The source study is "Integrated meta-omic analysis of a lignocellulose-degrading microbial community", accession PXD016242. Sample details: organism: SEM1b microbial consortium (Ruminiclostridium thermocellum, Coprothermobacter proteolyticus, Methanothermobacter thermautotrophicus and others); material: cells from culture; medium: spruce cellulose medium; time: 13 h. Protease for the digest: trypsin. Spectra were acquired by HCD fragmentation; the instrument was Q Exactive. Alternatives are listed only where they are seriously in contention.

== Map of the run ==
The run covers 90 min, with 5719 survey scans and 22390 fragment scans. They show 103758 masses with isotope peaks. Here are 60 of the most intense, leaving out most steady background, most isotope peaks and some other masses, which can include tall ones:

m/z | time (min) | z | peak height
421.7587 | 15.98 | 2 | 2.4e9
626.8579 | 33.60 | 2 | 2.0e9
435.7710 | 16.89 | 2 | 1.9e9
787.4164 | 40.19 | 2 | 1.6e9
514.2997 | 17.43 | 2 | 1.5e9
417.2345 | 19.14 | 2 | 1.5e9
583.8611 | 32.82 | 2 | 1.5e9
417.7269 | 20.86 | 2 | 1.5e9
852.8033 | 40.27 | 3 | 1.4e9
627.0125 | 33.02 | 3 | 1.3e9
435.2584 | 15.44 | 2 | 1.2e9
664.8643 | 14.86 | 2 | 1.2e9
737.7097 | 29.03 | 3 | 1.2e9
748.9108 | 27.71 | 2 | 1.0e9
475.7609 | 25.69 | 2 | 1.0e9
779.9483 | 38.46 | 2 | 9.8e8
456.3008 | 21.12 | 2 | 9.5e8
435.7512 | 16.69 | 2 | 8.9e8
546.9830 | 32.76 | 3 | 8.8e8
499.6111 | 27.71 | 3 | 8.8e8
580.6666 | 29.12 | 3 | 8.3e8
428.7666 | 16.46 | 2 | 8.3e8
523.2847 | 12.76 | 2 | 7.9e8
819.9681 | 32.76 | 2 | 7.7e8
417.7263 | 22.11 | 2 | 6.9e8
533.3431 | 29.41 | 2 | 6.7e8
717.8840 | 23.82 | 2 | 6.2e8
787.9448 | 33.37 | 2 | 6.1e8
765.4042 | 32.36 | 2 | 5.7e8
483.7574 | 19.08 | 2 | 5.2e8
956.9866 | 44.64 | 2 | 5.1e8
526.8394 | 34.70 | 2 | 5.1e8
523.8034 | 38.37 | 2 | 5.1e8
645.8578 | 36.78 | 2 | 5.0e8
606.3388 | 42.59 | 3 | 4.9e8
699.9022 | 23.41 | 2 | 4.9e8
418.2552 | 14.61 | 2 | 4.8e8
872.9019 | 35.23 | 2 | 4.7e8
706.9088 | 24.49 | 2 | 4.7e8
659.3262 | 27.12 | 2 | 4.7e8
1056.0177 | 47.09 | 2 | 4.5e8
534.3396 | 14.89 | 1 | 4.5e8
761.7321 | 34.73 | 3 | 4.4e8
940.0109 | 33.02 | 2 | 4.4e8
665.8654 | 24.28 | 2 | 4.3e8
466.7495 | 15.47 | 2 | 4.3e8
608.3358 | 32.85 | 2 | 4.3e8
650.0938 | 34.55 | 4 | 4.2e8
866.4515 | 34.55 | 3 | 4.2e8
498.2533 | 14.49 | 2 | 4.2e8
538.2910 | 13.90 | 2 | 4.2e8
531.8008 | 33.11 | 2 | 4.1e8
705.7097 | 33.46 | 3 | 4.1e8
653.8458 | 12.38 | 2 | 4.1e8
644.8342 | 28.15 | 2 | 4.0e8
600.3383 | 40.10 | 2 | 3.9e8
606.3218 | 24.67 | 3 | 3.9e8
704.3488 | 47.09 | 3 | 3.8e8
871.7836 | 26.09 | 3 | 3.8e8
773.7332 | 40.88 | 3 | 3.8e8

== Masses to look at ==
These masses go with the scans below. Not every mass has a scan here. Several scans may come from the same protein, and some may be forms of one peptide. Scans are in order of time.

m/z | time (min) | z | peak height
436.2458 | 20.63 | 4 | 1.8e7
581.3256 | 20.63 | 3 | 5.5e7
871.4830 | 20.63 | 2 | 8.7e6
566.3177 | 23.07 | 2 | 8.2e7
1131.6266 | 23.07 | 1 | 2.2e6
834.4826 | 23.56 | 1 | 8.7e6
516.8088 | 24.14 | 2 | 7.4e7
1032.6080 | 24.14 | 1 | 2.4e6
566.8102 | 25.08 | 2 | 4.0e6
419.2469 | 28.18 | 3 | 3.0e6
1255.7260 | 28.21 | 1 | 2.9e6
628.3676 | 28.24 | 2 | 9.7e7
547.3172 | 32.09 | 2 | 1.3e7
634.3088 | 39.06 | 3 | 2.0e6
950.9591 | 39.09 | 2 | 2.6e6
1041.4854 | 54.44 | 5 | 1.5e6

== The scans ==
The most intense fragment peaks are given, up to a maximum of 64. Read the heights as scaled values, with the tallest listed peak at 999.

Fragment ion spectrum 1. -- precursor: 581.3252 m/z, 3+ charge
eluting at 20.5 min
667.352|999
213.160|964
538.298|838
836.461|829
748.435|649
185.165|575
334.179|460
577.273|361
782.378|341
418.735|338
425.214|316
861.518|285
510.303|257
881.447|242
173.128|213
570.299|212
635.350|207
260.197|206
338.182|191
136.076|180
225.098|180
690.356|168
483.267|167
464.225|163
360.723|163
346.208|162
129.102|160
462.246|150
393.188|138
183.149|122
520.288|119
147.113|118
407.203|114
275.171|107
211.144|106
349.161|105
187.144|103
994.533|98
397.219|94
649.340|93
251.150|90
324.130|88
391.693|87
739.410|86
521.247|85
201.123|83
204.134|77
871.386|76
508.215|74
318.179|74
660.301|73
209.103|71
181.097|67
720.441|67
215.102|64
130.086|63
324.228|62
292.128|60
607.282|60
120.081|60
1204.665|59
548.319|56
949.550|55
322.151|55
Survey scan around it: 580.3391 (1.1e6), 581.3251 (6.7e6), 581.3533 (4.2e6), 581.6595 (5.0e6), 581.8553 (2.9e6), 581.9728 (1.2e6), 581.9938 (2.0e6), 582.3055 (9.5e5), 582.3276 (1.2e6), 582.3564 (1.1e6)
Ions assigned: 147.113 is y1 +K, 204.134 is y2 +G, 275.171 is y3 +A, 346.208 is y4 +A, 483.267 is y5 +H, 570.299 is y6 +S, 667.352 is y7 +P, 334.179 is y7 2+, 782.378 is y8 +D, 391.693 is y8 2+, 881.447 is y9 +V, 994.533 is y10 +I, 1204.665 is y12 +PI, 201.123 is b2 +SL, 425.214 is b4 +SH, 538.298 is b5 +L, 635.350 is b6 +P, 318.179 is b6 2+, 748.435 is b7 +I, 861.518 is b8 +I, 129.102 is y1-H2O, 130.086 is y1-NH3, 649.340 is y7-H2O, 407.203 is b4-H2O, 520.288 is b5-H2O, 173.128 is a2, 397.219 is a4, 510.303 is a5, 720.441 is a7, 183.149 is internal-LP-CO, 185.165 is internal-IV-CO, 209.103 is internal-HA, 211.144 is internal-LP, 213.160 is internal-IV, 215.102 is internal-VD, 225.098 is internal-SH, 251.150 is internal-HL, 322.151 is internal-PSH, 324.228 is internal-LPI, 338.182 is internal-LSH, 393.188 is internal-PSHA, 464.225 is internal-PSHAA, 521.247 is internal-PSHAAG
Ranked matches:
  SLSHLPIIVDPSHAAGK	0.99
Protein: Phospho-2-dehydro-3-deoxyheptonate aldolase (Cthe_1795, A3DGD7, Acetivibrio thermocellus)

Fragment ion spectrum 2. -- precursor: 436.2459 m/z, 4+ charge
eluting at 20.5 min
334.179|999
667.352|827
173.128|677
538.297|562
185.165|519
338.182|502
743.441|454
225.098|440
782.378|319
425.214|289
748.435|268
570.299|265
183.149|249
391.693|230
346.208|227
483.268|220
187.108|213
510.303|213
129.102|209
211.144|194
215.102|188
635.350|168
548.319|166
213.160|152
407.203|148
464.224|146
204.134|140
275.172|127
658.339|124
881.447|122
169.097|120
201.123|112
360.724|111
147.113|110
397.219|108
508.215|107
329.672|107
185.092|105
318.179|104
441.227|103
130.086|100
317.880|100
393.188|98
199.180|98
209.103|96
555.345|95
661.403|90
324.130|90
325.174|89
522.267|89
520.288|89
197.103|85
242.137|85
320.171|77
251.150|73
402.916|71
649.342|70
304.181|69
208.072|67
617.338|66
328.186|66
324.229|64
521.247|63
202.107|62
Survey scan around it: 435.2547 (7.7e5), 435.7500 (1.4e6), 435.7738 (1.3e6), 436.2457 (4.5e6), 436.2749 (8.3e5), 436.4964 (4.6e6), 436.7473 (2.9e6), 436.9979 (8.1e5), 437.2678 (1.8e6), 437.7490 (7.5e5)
Same neutral mass as scan 1, in a different charge state and at about the same time. The peaks in common include scan 1's y4, y5, y6, y7, y7 2+, y8, y8 2+ and y9.
Ions assigned: 147.113 is y1 +K, 204.134 is y2 +G, 275.172 is y3 +A, 346.208 is y4 +A, 483.268 is y5 +H, 242.137 is y5 2+, 570.299 is y6 +S, 667.352 is y7 +P, 334.179 is y7 2+, 782.378 is y8 +D, 391.693 is y8 2+, 881.447 is y9 +V, 441.227 is y9 2+, 201.123 is b2 +SL, 425.214 is b4 +SH, 538.297 is b5 +L, 635.350 is b6 +P, 318.179 is b6 2+, 748.435 is b7 +I, 129.102 is y1-H2O, 130.086 is y1-NH3, 187.108 is y2-NH3, 649.342 is y7-H2O, 325.174 is y7-H2O 2+, 407.203 is b4-H2O, 520.288 is b5-H2O, 617.338 is b6-H2O, 173.128 is a2, 397.219 is a4, 510.303 is a5, 183.149 is internal-LP-CO, 185.092 is internal-PS, 185.165 is internal-IV-CO, 197.103 is internal-SH-CO, 209.103 is internal-HA, 211.144 is internal-LP, 213.160 is internal-IV, 215.102 is internal-VD, 225.098 is internal-SH, 251.150 is internal-HL, 320.171 is internal-LSH-H2O, 324.229 is internal-LPI, 328.186 is internal-IVD, 338.182 is internal-LSH, 393.188 is internal-PSHA, 464.224 is internal-PSHAA, 521.247 is internal-PSHAAG
Ranked matches:
  SLSHLPIIVDPSHAAGK	0.98
Protein: Phospho-2-dehydro-3-deoxyheptonate aldolase (Cthe_1795, A3DGD7, Acetivibrio thermocellus)

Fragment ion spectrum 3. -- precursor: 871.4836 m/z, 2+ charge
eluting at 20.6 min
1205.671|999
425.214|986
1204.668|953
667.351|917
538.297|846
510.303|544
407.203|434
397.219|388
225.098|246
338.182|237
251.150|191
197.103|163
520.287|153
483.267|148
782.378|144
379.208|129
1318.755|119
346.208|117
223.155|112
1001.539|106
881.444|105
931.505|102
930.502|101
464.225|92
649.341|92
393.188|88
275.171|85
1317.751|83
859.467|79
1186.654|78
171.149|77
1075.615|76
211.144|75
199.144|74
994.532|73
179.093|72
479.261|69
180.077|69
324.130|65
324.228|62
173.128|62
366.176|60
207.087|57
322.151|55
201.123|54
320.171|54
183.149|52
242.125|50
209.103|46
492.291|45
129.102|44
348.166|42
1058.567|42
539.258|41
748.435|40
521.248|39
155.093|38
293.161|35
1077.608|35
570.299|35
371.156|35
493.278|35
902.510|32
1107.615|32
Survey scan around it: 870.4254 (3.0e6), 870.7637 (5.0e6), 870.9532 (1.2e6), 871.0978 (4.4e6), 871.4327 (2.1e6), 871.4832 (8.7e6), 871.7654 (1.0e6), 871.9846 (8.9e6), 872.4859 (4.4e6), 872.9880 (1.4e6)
The same neutral mass as scan 1, at another charge and at about the same time. The peaks in common include scan 1's y4, y5, y6, y7, y8, y9, y10 and y12.
Ions assigned: 275.171 is y3 +AGK, 346.208 is y4 +A, 483.267 is y5 +H, 570.299 is y6 +S, 667.351 is y7 +P, 782.378 is y8 +D, 881.444 is y9 +V, 994.532 is y10 +I, 1107.615 is y11 +I, 1204.668 is y12 +P, 1317.751 is y13 +L, 201.123 is b2 +SL, 425.214 is b4 +SH, 538.297 is b5 +L, 748.435 is b7 +PI, 1075.615 is b10 +IVD, 129.102 is y1-H2O, 649.341 is y7-H2O, 1186.654 is y12-H2O, 407.203 is b4-H2O, 520.287 is b5-H2O, 173.128 is a2, 397.219 is a4, 510.303 is a5, 183.149 is internal-LP-CO, 197.103 is internal-SH-CO, 207.087 is internal-SH-H2O, 209.103 is internal-HA, 211.144 is internal-LP, 223.155 is internal-HL-CO, 225.098 is internal-SH, 251.150 is internal-HL, 320.171 is internal-LSH-H2O, 322.151 is internal-PSH, 324.228 is internal-LPI, 338.182 is internal-LSH, 393.188 is internal-PSHA, 464.225 is internal-PSHAA, 521.248 is internal-PSHAAG, 1205.671 is y12 13C, 1318.755 is y13 13C
Ranked matches:
  SLSHLPIIVDPSHAAGK	0.98
Protein: Phospho-2-dehydro-3-deoxyheptonate aldolase (Cthe_1795, A3DGD7, Acetivibrio thermocellus)

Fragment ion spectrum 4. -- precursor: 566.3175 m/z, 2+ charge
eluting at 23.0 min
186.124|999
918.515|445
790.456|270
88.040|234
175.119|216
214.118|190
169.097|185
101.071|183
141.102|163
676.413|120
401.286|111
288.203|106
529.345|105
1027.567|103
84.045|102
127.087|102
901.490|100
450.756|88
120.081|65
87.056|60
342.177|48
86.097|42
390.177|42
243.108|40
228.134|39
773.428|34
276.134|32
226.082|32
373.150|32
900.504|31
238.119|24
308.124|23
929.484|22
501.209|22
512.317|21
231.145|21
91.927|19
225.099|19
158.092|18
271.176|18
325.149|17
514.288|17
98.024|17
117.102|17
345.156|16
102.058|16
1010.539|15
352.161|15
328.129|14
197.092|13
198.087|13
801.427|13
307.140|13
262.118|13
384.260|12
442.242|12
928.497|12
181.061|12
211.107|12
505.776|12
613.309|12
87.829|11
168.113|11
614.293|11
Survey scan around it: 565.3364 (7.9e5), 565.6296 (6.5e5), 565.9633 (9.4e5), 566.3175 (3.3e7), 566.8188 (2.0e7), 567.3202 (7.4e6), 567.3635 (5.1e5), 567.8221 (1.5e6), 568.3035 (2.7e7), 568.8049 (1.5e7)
Ions assigned: 175.119 is y1 +R, 288.203 is y2 +L, 401.286 is y3 +L, 529.345 is y4 +Q, 676.413 is y5 +F, 790.456 is y6 +N, 918.515 is y7 +Q, 214.118 is b2 +NV, 342.177 is b3 +Q, 158.092 is y1-NH3, 271.176 is y2-NH3, 384.260 is y3-NH3, 512.317 is y4-NH3, 773.428 is y6-NH3, 901.490 is y7-NH3, 197.092 is b2-NH3, 325.149 is b3-NH3, 87.056 is a1, 186.124 is a2, 228.134 is internal-VQ, 243.108 is internal-QN, 262.118 is internal-NF, 276.134 is internal-FQ, 390.177 is internal-QNF, 84.045 is imm Q-NH3, 86.097 is imm L/I, 101.071 is imm Q, 120.081 is imm F
Ranked matches:
  NVQNFQLLR	0.99
Protein: Phospho-2-dehydro-3-deoxyheptonate aldolase (Cthe_1795, A3DGD7, Acetivibrio thermocellus)

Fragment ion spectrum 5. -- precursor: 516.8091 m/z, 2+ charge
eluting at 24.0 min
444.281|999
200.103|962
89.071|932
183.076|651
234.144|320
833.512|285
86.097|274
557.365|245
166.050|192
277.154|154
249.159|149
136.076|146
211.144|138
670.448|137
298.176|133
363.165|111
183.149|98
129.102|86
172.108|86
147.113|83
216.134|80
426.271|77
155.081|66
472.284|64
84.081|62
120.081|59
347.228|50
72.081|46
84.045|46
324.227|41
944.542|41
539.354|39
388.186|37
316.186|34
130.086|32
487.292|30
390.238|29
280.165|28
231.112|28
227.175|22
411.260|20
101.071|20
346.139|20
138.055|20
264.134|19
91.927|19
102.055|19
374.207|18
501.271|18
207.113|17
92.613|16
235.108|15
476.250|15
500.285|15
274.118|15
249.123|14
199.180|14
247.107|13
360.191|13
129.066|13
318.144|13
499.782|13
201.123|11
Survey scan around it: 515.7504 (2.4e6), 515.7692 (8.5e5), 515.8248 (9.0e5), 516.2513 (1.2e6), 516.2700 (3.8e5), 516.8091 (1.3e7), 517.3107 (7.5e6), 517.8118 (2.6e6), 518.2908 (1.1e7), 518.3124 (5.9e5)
Ions assigned: 147.113 is y1 +K, 234.144 is y2 +S, 347.228 is y3 +L, 444.281 is y4 +P, 557.365 is y5 +L, 670.448 is y6 +I, 833.512 is y7 +Y, 200.103 is b2 +AQ, 363.165 is b3 +Y, 476.250 is b4 +I, 129.102 is y1-H2O, 130.086 is y1-NH3, 216.134 is y2-H2O, 426.271 is y4-H2O, 539.354 is y5-H2O, 944.542 is y8-NH3, 472.284 is y8-H2O 2+, 183.076 is b2-NH3, 346.139 is b3-NH3, 172.108 is a2, 183.149 is internal-LP-CO, 199.180 is internal-IL-CO, 201.123 is internal-LS, 211.144 is internal-LP, 227.175 is internal-IL, 249.159 is internal-YI-CO, 277.154 is internal-YI, 280.165 is internal-PLS-H2O, 298.176 is internal-PLS, 324.227 is internal-ILP, 390.238 is internal-YIL, 411.260 is internal-LPLS, 487.292 is internal-YILP, 84.045 is imm Q-NH3, 84.081 is imm K-NH3, 86.097 is imm L/I, 101.071 is imm Q, 136.076 is imm Y
Ranked matches:
  AQYILPLSK	0.99
Protein: Phospho-2-dehydro-3-deoxyheptonate aldolase (Cthe_1795, A3DGD7, Acetivibrio thermocellus)

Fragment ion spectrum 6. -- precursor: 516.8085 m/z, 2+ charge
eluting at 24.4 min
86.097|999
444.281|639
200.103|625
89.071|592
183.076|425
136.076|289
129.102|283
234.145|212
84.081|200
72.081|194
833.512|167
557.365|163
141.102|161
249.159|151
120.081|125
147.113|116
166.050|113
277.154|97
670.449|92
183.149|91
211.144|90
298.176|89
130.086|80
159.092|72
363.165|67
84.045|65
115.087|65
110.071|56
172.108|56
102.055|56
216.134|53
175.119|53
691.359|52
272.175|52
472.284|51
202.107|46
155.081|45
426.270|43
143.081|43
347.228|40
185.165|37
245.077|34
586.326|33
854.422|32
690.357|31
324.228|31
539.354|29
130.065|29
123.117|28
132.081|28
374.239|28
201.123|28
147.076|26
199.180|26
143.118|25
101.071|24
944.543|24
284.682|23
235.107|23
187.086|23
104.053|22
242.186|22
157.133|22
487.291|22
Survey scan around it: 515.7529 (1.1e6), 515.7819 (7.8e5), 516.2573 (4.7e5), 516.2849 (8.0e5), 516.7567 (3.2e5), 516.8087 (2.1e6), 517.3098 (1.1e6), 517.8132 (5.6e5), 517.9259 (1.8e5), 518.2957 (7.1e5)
Same precursor as scan 5 and at about the same time. The peaks in common include scan 5's b3, y1, y2, y3, y4, y5, y6 and y7.
Ions assigned: 147.113 is y1 +K, 234.145 is y2 +S, 347.228 is y3 +L, 444.281 is y4 +P, 557.365 is y5 +L, 670.449 is y6 +I, 833.512 is y7 +Y, 200.103 is b2 +AQ, 363.165 is b3 +Y, 129.102 is y1-H2O, 130.086 is y1-NH3, 216.134 is y2-H2O, 426.270 is y4-H2O, 539.354 is y5-H2O, 944.543 is y8-NH3, 472.284 is y8-H2O 2+, 183.076 is b2-NH3, 172.108 is a2, 183.149 is internal-LP-CO, 201.123 is internal-LS, 211.144 is internal-LP, 249.159 is internal-YI-CO, 277.154 is internal-YI, 298.176 is internal-PLS, 324.228 is internal-ILP, 487.291 is internal-YILP, 84.045 is imm Q-NH3, 84.081 is imm K-NH3, 86.097 is imm L/I, 101.071 is imm Q, 136.076 is imm Y
Ranked matches:
  AQYILPLSK	0.99
Protein: Phospho-2-dehydro-3-deoxyheptonate aldolase (Cthe_1795, A3DGD7, Acetivibrio thermocellus)

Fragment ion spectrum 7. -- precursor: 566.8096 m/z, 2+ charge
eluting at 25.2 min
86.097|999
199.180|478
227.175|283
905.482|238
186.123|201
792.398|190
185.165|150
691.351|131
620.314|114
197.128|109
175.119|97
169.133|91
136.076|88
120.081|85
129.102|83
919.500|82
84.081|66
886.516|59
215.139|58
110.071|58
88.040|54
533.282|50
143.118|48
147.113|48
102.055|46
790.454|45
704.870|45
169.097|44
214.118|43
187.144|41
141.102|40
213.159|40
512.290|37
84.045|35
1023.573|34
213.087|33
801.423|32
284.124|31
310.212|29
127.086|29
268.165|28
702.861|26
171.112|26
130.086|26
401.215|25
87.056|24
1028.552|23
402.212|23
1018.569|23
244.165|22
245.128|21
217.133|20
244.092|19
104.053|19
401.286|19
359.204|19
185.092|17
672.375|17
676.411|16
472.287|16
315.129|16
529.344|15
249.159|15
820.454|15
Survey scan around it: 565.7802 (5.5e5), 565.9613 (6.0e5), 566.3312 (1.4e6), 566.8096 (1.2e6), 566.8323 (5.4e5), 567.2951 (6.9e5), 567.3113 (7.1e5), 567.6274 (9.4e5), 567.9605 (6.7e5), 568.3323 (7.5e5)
Compared with scan 4, this peptide measures about 0.98 Da heavier. The peaks in common include scan 4's b2, y1, y3, y4, y5 and y6. Shifted by that mass: scan 4's y7 to 919.500.
Ions assigned: 175.119 is y1 +R, 401.286 is y3 +LL, 529.344 is y4 +Q, 676.411 is y5 +F, 790.454 is y6 +N, 919.500 is y7 +Q(deam), 1018.569 is y8 +V, 214.118 is b2 +NV, 87.056 is a1, 186.123 is a2, 84.045 is imm Q-NH3, 86.097 is imm L/I, 120.081 is imm F
Ranked matches:
  NVQ(deam)NFQLLR	0.90
Protein: Phospho-2-dehydro-3-deoxyheptonate aldolase (Cthe_1795, A3DGD7, Acetivibrio thermocellus)

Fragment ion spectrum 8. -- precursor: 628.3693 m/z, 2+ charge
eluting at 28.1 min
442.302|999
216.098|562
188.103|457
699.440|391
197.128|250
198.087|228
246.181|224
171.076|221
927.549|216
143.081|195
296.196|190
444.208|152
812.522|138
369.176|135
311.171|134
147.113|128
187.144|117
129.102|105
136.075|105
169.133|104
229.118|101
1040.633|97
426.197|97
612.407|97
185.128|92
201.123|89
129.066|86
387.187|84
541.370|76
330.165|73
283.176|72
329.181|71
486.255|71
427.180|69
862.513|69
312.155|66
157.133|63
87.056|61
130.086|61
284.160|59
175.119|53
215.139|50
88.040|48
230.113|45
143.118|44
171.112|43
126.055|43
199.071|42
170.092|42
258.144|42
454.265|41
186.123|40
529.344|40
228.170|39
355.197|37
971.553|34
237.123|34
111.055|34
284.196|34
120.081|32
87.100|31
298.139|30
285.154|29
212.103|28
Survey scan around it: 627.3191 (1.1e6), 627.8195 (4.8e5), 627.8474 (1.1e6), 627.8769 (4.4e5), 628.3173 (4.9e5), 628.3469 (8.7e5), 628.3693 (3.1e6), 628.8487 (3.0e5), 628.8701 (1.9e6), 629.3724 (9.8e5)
Ions assigned: 147.113 is y1 +K, 246.181 is y2 +V, 442.302 is y4 +PV, 541.370 is y5 +V, 612.407 is y6 +A, 699.440 is y7 +S, 812.522 is y8 +I, 927.549 is y9 +D, 1040.633 is y10 +L, 216.098 is b2 +NT, 329.181 is b3 +L, 444.208 is b4 +D, 129.102 is y1-H2O, 130.086 is y1-NH3, 228.170 is y2-H2O, 198.087 is b2-H2O, 199.071 is b2-NH3, 311.171 is b3-H2O, 312.155 is b3-NH3, 426.197 is b4-H2O, 427.180 is b4-NH3, 87.056 is a1, 188.103 is a2, 143.118 is internal-AV-CO, 169.133 is internal-VP-CO, 171.112 is internal-AV, 187.144 is internal-TL-CO, 197.128 is internal-VP, 201.123 is internal-IS, 215.139 is internal-TL, 229.118 is internal-LD, 258.144 is internal-SAV, 296.196 is internal-VPV, 330.165 is internal-TLD, 355.197 is internal-SAVP, 387.187 is internal-DISA, 88.040 is imm D
Ranked matches:
  NTLDISAVPVVK	0.99
Protein: Phospho-2-dehydro-3-deoxyheptonate aldolase (Cthe_1795, A3DGD7, Acetivibrio thermocellus)

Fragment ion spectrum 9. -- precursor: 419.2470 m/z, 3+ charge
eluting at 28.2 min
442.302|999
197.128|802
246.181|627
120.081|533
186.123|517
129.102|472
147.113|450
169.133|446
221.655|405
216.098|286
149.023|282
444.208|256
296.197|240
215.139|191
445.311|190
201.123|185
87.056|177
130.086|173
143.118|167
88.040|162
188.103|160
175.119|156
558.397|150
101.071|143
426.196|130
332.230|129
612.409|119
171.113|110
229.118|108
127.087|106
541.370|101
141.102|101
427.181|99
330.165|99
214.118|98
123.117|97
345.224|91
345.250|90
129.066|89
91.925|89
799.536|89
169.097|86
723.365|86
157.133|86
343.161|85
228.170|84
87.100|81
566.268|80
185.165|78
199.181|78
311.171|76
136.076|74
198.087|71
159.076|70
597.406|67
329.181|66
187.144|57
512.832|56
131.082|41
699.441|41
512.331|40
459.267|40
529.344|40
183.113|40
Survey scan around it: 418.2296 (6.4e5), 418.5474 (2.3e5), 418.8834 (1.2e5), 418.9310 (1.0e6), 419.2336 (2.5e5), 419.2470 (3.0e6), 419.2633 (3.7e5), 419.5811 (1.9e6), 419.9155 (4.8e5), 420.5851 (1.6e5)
Same neutral mass as scan 8, in a different charge state and at about the same time. The peaks in common include that scan's b3, b4, y1, y2, y4, y5, y6 and y7.
Ions assigned: 147.113 is y1 +K, 246.181 is y2 +V, 345.250 is y3 +V, 442.302 is y4 +P, 221.655 is y4 2+, 541.370 is y5 +V, 612.409 is y6 +A, 699.441 is y7 +S, 216.098 is b2 +NT, 329.181 is b3 +L, 444.208 is b4 +D, 129.102 is y1-H2O, 130.086 is y1-NH3, 228.170 is y2-H2O, 198.087 is b2-H2O, 311.171 is b3-H2O, 426.196 is b4-H2O, 427.181 is b4-NH3, 87.056 is a1, 188.103 is a2, 296.197 is internal-VPV, 330.165 is internal-TLD, 88.040 is imm D
Ranked matches:
  NTLDISAVPVVK	0.99
Protein: Phospho-2-dehydro-3-deoxyheptonate aldolase (Cthe_1795, A3DGD7, Acetivibrio thermocellus)

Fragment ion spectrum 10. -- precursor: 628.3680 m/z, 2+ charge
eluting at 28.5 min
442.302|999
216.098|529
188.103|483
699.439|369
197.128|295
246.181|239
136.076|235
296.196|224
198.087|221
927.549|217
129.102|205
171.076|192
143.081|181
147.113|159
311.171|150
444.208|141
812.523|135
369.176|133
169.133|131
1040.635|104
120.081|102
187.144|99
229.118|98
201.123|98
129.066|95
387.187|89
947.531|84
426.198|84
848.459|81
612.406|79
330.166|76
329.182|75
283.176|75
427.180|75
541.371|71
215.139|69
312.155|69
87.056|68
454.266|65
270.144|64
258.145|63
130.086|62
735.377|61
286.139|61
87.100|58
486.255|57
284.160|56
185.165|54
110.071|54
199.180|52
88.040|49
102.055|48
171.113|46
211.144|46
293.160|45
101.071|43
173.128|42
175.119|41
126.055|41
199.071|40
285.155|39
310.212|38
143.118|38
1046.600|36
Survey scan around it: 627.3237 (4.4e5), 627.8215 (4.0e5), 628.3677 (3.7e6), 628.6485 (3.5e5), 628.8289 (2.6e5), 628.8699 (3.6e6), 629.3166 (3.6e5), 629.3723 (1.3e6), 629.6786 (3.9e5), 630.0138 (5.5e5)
The same neutral mass as scan 9, at another charge and at about the same time. Recurring here: that scan's b3, b4, y1, y2, y4, y5, y6 and y7.
Ions assigned: 147.113 is y1 +K, 246.181 is y2 +V, 442.302 is y4 +PV, 541.371 is y5 +V, 612.406 is y6 +A, 699.439 is y7 +S, 812.523 is y8 +I, 927.549 is y9 +D, 1040.635 is y10 +L, 216.098 is b2 +NT, 329.182 is b3 +L, 444.208 is b4 +D, 129.102 is y1-H2O, 130.086 is y1-NH3, 198.087 is b2-H2O, 199.071 is b2-NH3, 311.171 is b3-H2O, 312.155 is b3-NH3, 426.198 is b4-H2O, 427.180 is b4-NH3, 87.056 is a1, 188.103 is a2, 143.118 is internal-AV-CO, 169.133 is internal-VP-CO, 171.113 is internal-AV, 173.128 is internal-IS-CO, 187.144 is internal-TL-CO, 197.128 is internal-VP, 201.123 is internal-IS, 215.139 is internal-TL, 229.118 is internal-LD, 258.145 is internal-SAV, 296.196 is internal-VPV, 330.166 is internal-TLD, 387.187 is internal-DISA, 88.040 is imm D
Ranked matches:
  NTLDISAVPVVK	0.99
Protein: Phospho-2-dehydro-3-deoxyheptonate aldolase (Cthe_1795, A3DGD7, Acetivibrio thermocellus)

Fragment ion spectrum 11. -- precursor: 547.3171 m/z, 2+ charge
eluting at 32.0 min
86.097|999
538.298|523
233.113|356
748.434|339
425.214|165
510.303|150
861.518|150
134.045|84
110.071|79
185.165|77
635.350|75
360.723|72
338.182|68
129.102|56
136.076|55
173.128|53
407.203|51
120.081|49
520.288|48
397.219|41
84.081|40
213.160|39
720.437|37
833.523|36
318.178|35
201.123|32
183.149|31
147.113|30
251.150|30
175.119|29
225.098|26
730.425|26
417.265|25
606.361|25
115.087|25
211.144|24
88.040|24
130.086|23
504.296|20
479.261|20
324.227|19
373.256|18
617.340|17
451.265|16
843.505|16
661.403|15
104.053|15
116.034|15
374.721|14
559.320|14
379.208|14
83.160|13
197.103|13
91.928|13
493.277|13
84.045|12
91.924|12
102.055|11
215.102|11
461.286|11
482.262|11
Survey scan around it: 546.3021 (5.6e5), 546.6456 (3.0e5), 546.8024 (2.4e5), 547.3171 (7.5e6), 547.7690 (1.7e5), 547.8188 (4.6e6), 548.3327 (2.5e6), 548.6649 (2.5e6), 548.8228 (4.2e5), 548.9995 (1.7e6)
Against scan 3, this peptide measures about 648.33 Da lighter. Shared peaks include scan 3's b2, b4, b5 and b7. Moved by the same mass: scan 3's y8 to 134.045 (y1 here), y9 to 233.113 (y2 here).
Ions assigned: 134.045 is y1 +D, 233.113 is y2 +V, 201.123 is b2 +SL, 425.214 is b4 +SH, 538.298 is b5 +L, 635.350 is b6 +P, 318.178 is b6 2+, 748.434 is b7 +I, 374.721 is b7 2+, 861.518 is b8 +I, 116.034 is y1-H2O, 215.102 is y2-H2O, 407.203 is b4-H2O, 520.288 is b5-H2O, 617.340 is b6-H2O, 730.425 is b7-H2O, 843.505 is b8-H2O, 173.128 is a2, 397.219 is a4, 510.303 is a5, 720.437 is a7, 833.523 is a8, 183.149 is internal-LP-CO, 185.165 is internal-IV-CO, 197.103 is internal-SH-CO, 211.144 is internal-LP, 213.160 is internal-IV, 225.098 is internal-SH, 251.150 is internal-HL, 324.227 is internal-LPI, 338.182 is internal-LSH, 451.265 is internal-LSHL, 461.286 is internal-HLPI, 86.097 is imm L/I, 88.040 is imm D, 110.071 is imm H
Ranked matches:
  SLSHLPIIVD	0.99
Protein: Phospho-2-dehydro-3-deoxyheptonate aldolase (Cthe_1795, A3DGD7, Acetivibrio thermocellus)

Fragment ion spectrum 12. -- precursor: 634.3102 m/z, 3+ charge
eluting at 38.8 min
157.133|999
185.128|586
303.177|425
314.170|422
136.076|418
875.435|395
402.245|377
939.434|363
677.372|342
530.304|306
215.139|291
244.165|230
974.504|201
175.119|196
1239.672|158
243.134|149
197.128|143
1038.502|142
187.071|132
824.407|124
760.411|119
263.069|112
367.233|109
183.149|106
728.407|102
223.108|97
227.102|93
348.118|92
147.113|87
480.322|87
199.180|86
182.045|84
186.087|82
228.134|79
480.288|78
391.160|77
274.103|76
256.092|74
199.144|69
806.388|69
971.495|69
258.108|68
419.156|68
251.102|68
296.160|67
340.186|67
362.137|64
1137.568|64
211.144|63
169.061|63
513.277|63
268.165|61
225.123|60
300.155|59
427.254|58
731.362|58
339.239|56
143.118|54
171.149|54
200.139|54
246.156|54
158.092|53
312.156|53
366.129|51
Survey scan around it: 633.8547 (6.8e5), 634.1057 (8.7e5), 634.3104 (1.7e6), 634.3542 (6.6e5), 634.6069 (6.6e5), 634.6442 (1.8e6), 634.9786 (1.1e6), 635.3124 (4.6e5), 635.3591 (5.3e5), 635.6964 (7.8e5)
Ions assigned: 175.119 is y1 +R, 246.156 is y2 +A, 303.177 is y3 +G, 402.245 is y4 +V, 530.304 is y5 +Q, 677.372 is y6 +F, 824.407 is y7 +M(ox), 939.434 is y8 +D, 1038.502 is y9 +V, 185.128 is b2 +AI, 314.170 is b3 +E, 427.254 is b4 +I, 158.092 is y1-NH3, 513.277 is y5-NH3, 760.411 is y7-CH4SO, 875.435 is y8-CH4SO, 974.504 is y9-CH4SO, 1137.568 is y10-CH4SO, 296.160 is b3-H2O, 157.133 is a2, 187.071 is internal-AD, 200.139 is internal-QV-CO, 215.139 is internal-IE-CO, 223.108 is internal-SY-CO, 225.123 is internal-IE-H2O, 228.134 is internal-QV, 243.134 is internal-IE, 251.102 is internal-SY, 256.092 is internal-ADS-H2O, 263.069 is internal-DM(ox), 274.103 is internal-ADS, 300.155 is internal-IAD, 348.118 is internal-DSY-H2O, 362.137 is internal-VDM(ox), 366.129 is internal-DSY, 136.076 is imm Y
Ranked matches:
  AIEIADSYVDM(ox)FQVGAR	0.99
Protein: Phospho-2-dehydro-3-deoxyheptonate aldolase (Cthe_1795, A3DGD7, Acetivibrio thermocellus)

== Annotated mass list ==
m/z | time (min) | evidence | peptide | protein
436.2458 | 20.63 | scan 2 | SLSHLPIIVDPSHAAGK | Phospho-2-dehydro-3-deoxyheptonate aldolase (A3DGD7)
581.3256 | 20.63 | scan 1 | SLSHLPIIVDPSHAAGK | Phospho-2-dehydro-3-deoxyheptonate aldolase (A3DGD7)
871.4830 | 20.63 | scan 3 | SLSHLPIIVDPSHAAGK | Phospho-2-dehydro-3-deoxyheptonate aldolase (A3DGD7)
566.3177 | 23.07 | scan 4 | NVQNFQLLR | Phospho-2-dehydro-3-deoxyheptonate aldolase (A3DGD7)
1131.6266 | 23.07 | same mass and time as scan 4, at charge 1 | NVQNFQLLR | Phospho-2-dehydro-3-deoxyheptonate aldolase (A3DGD7)
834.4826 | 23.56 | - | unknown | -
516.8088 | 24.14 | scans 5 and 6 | AQYILPLSK | Phospho-2-dehydro-3-deoxyheptonate aldolase (A3DGD7)
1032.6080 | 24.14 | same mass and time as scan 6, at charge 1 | AQYILPLSK | Phospho-2-dehydro-3-deoxyheptonate aldolase (A3DGD7)
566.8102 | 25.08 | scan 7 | NVQ(deam)NFQLLR | Phospho-2-dehydro-3-deoxyheptonate aldolase (A3DGD7)
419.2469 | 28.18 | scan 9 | NTLDISAVPVVK | Phospho-2-dehydro-3-deoxyheptonate aldolase (A3DGD7)
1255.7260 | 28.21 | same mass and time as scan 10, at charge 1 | NTLDISAVPVVK | Phospho-2-dehydro-3-deoxyheptonate aldolase (A3DGD7)
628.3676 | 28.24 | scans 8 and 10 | NTLDISAVPVVK | Phospho-2-dehydro-3-deoxyheptonate aldolase (A3DGD7)
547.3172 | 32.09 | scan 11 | SLSHLPIIVD | Phospho-2-dehydro-3-deoxyheptonate aldolase (A3DGD7)
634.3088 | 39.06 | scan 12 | AIEIADSYVDM(ox)FQVGAR | Phospho-2-dehydro-3-deoxyheptonate aldolase (A3DGD7)
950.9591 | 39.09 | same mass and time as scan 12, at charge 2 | AIEIADSYVDM(ox)FQVGAR | Phospho-2-dehydro-3-deoxyheptonate aldolase (A3DGD7)
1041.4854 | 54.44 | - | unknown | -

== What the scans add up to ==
- Scans 1, 2, 3, 4, 5, 6, 7, 8, 9, 10, 11 and 12: 6 peptides of Phospho-2-dehydro-3-deoxyheptonate aldolase (Cthe_1795, A3DGD7, Acetivibrio thermocellus). These scans cover residues 170-195 and 248-285 of its 341 residues.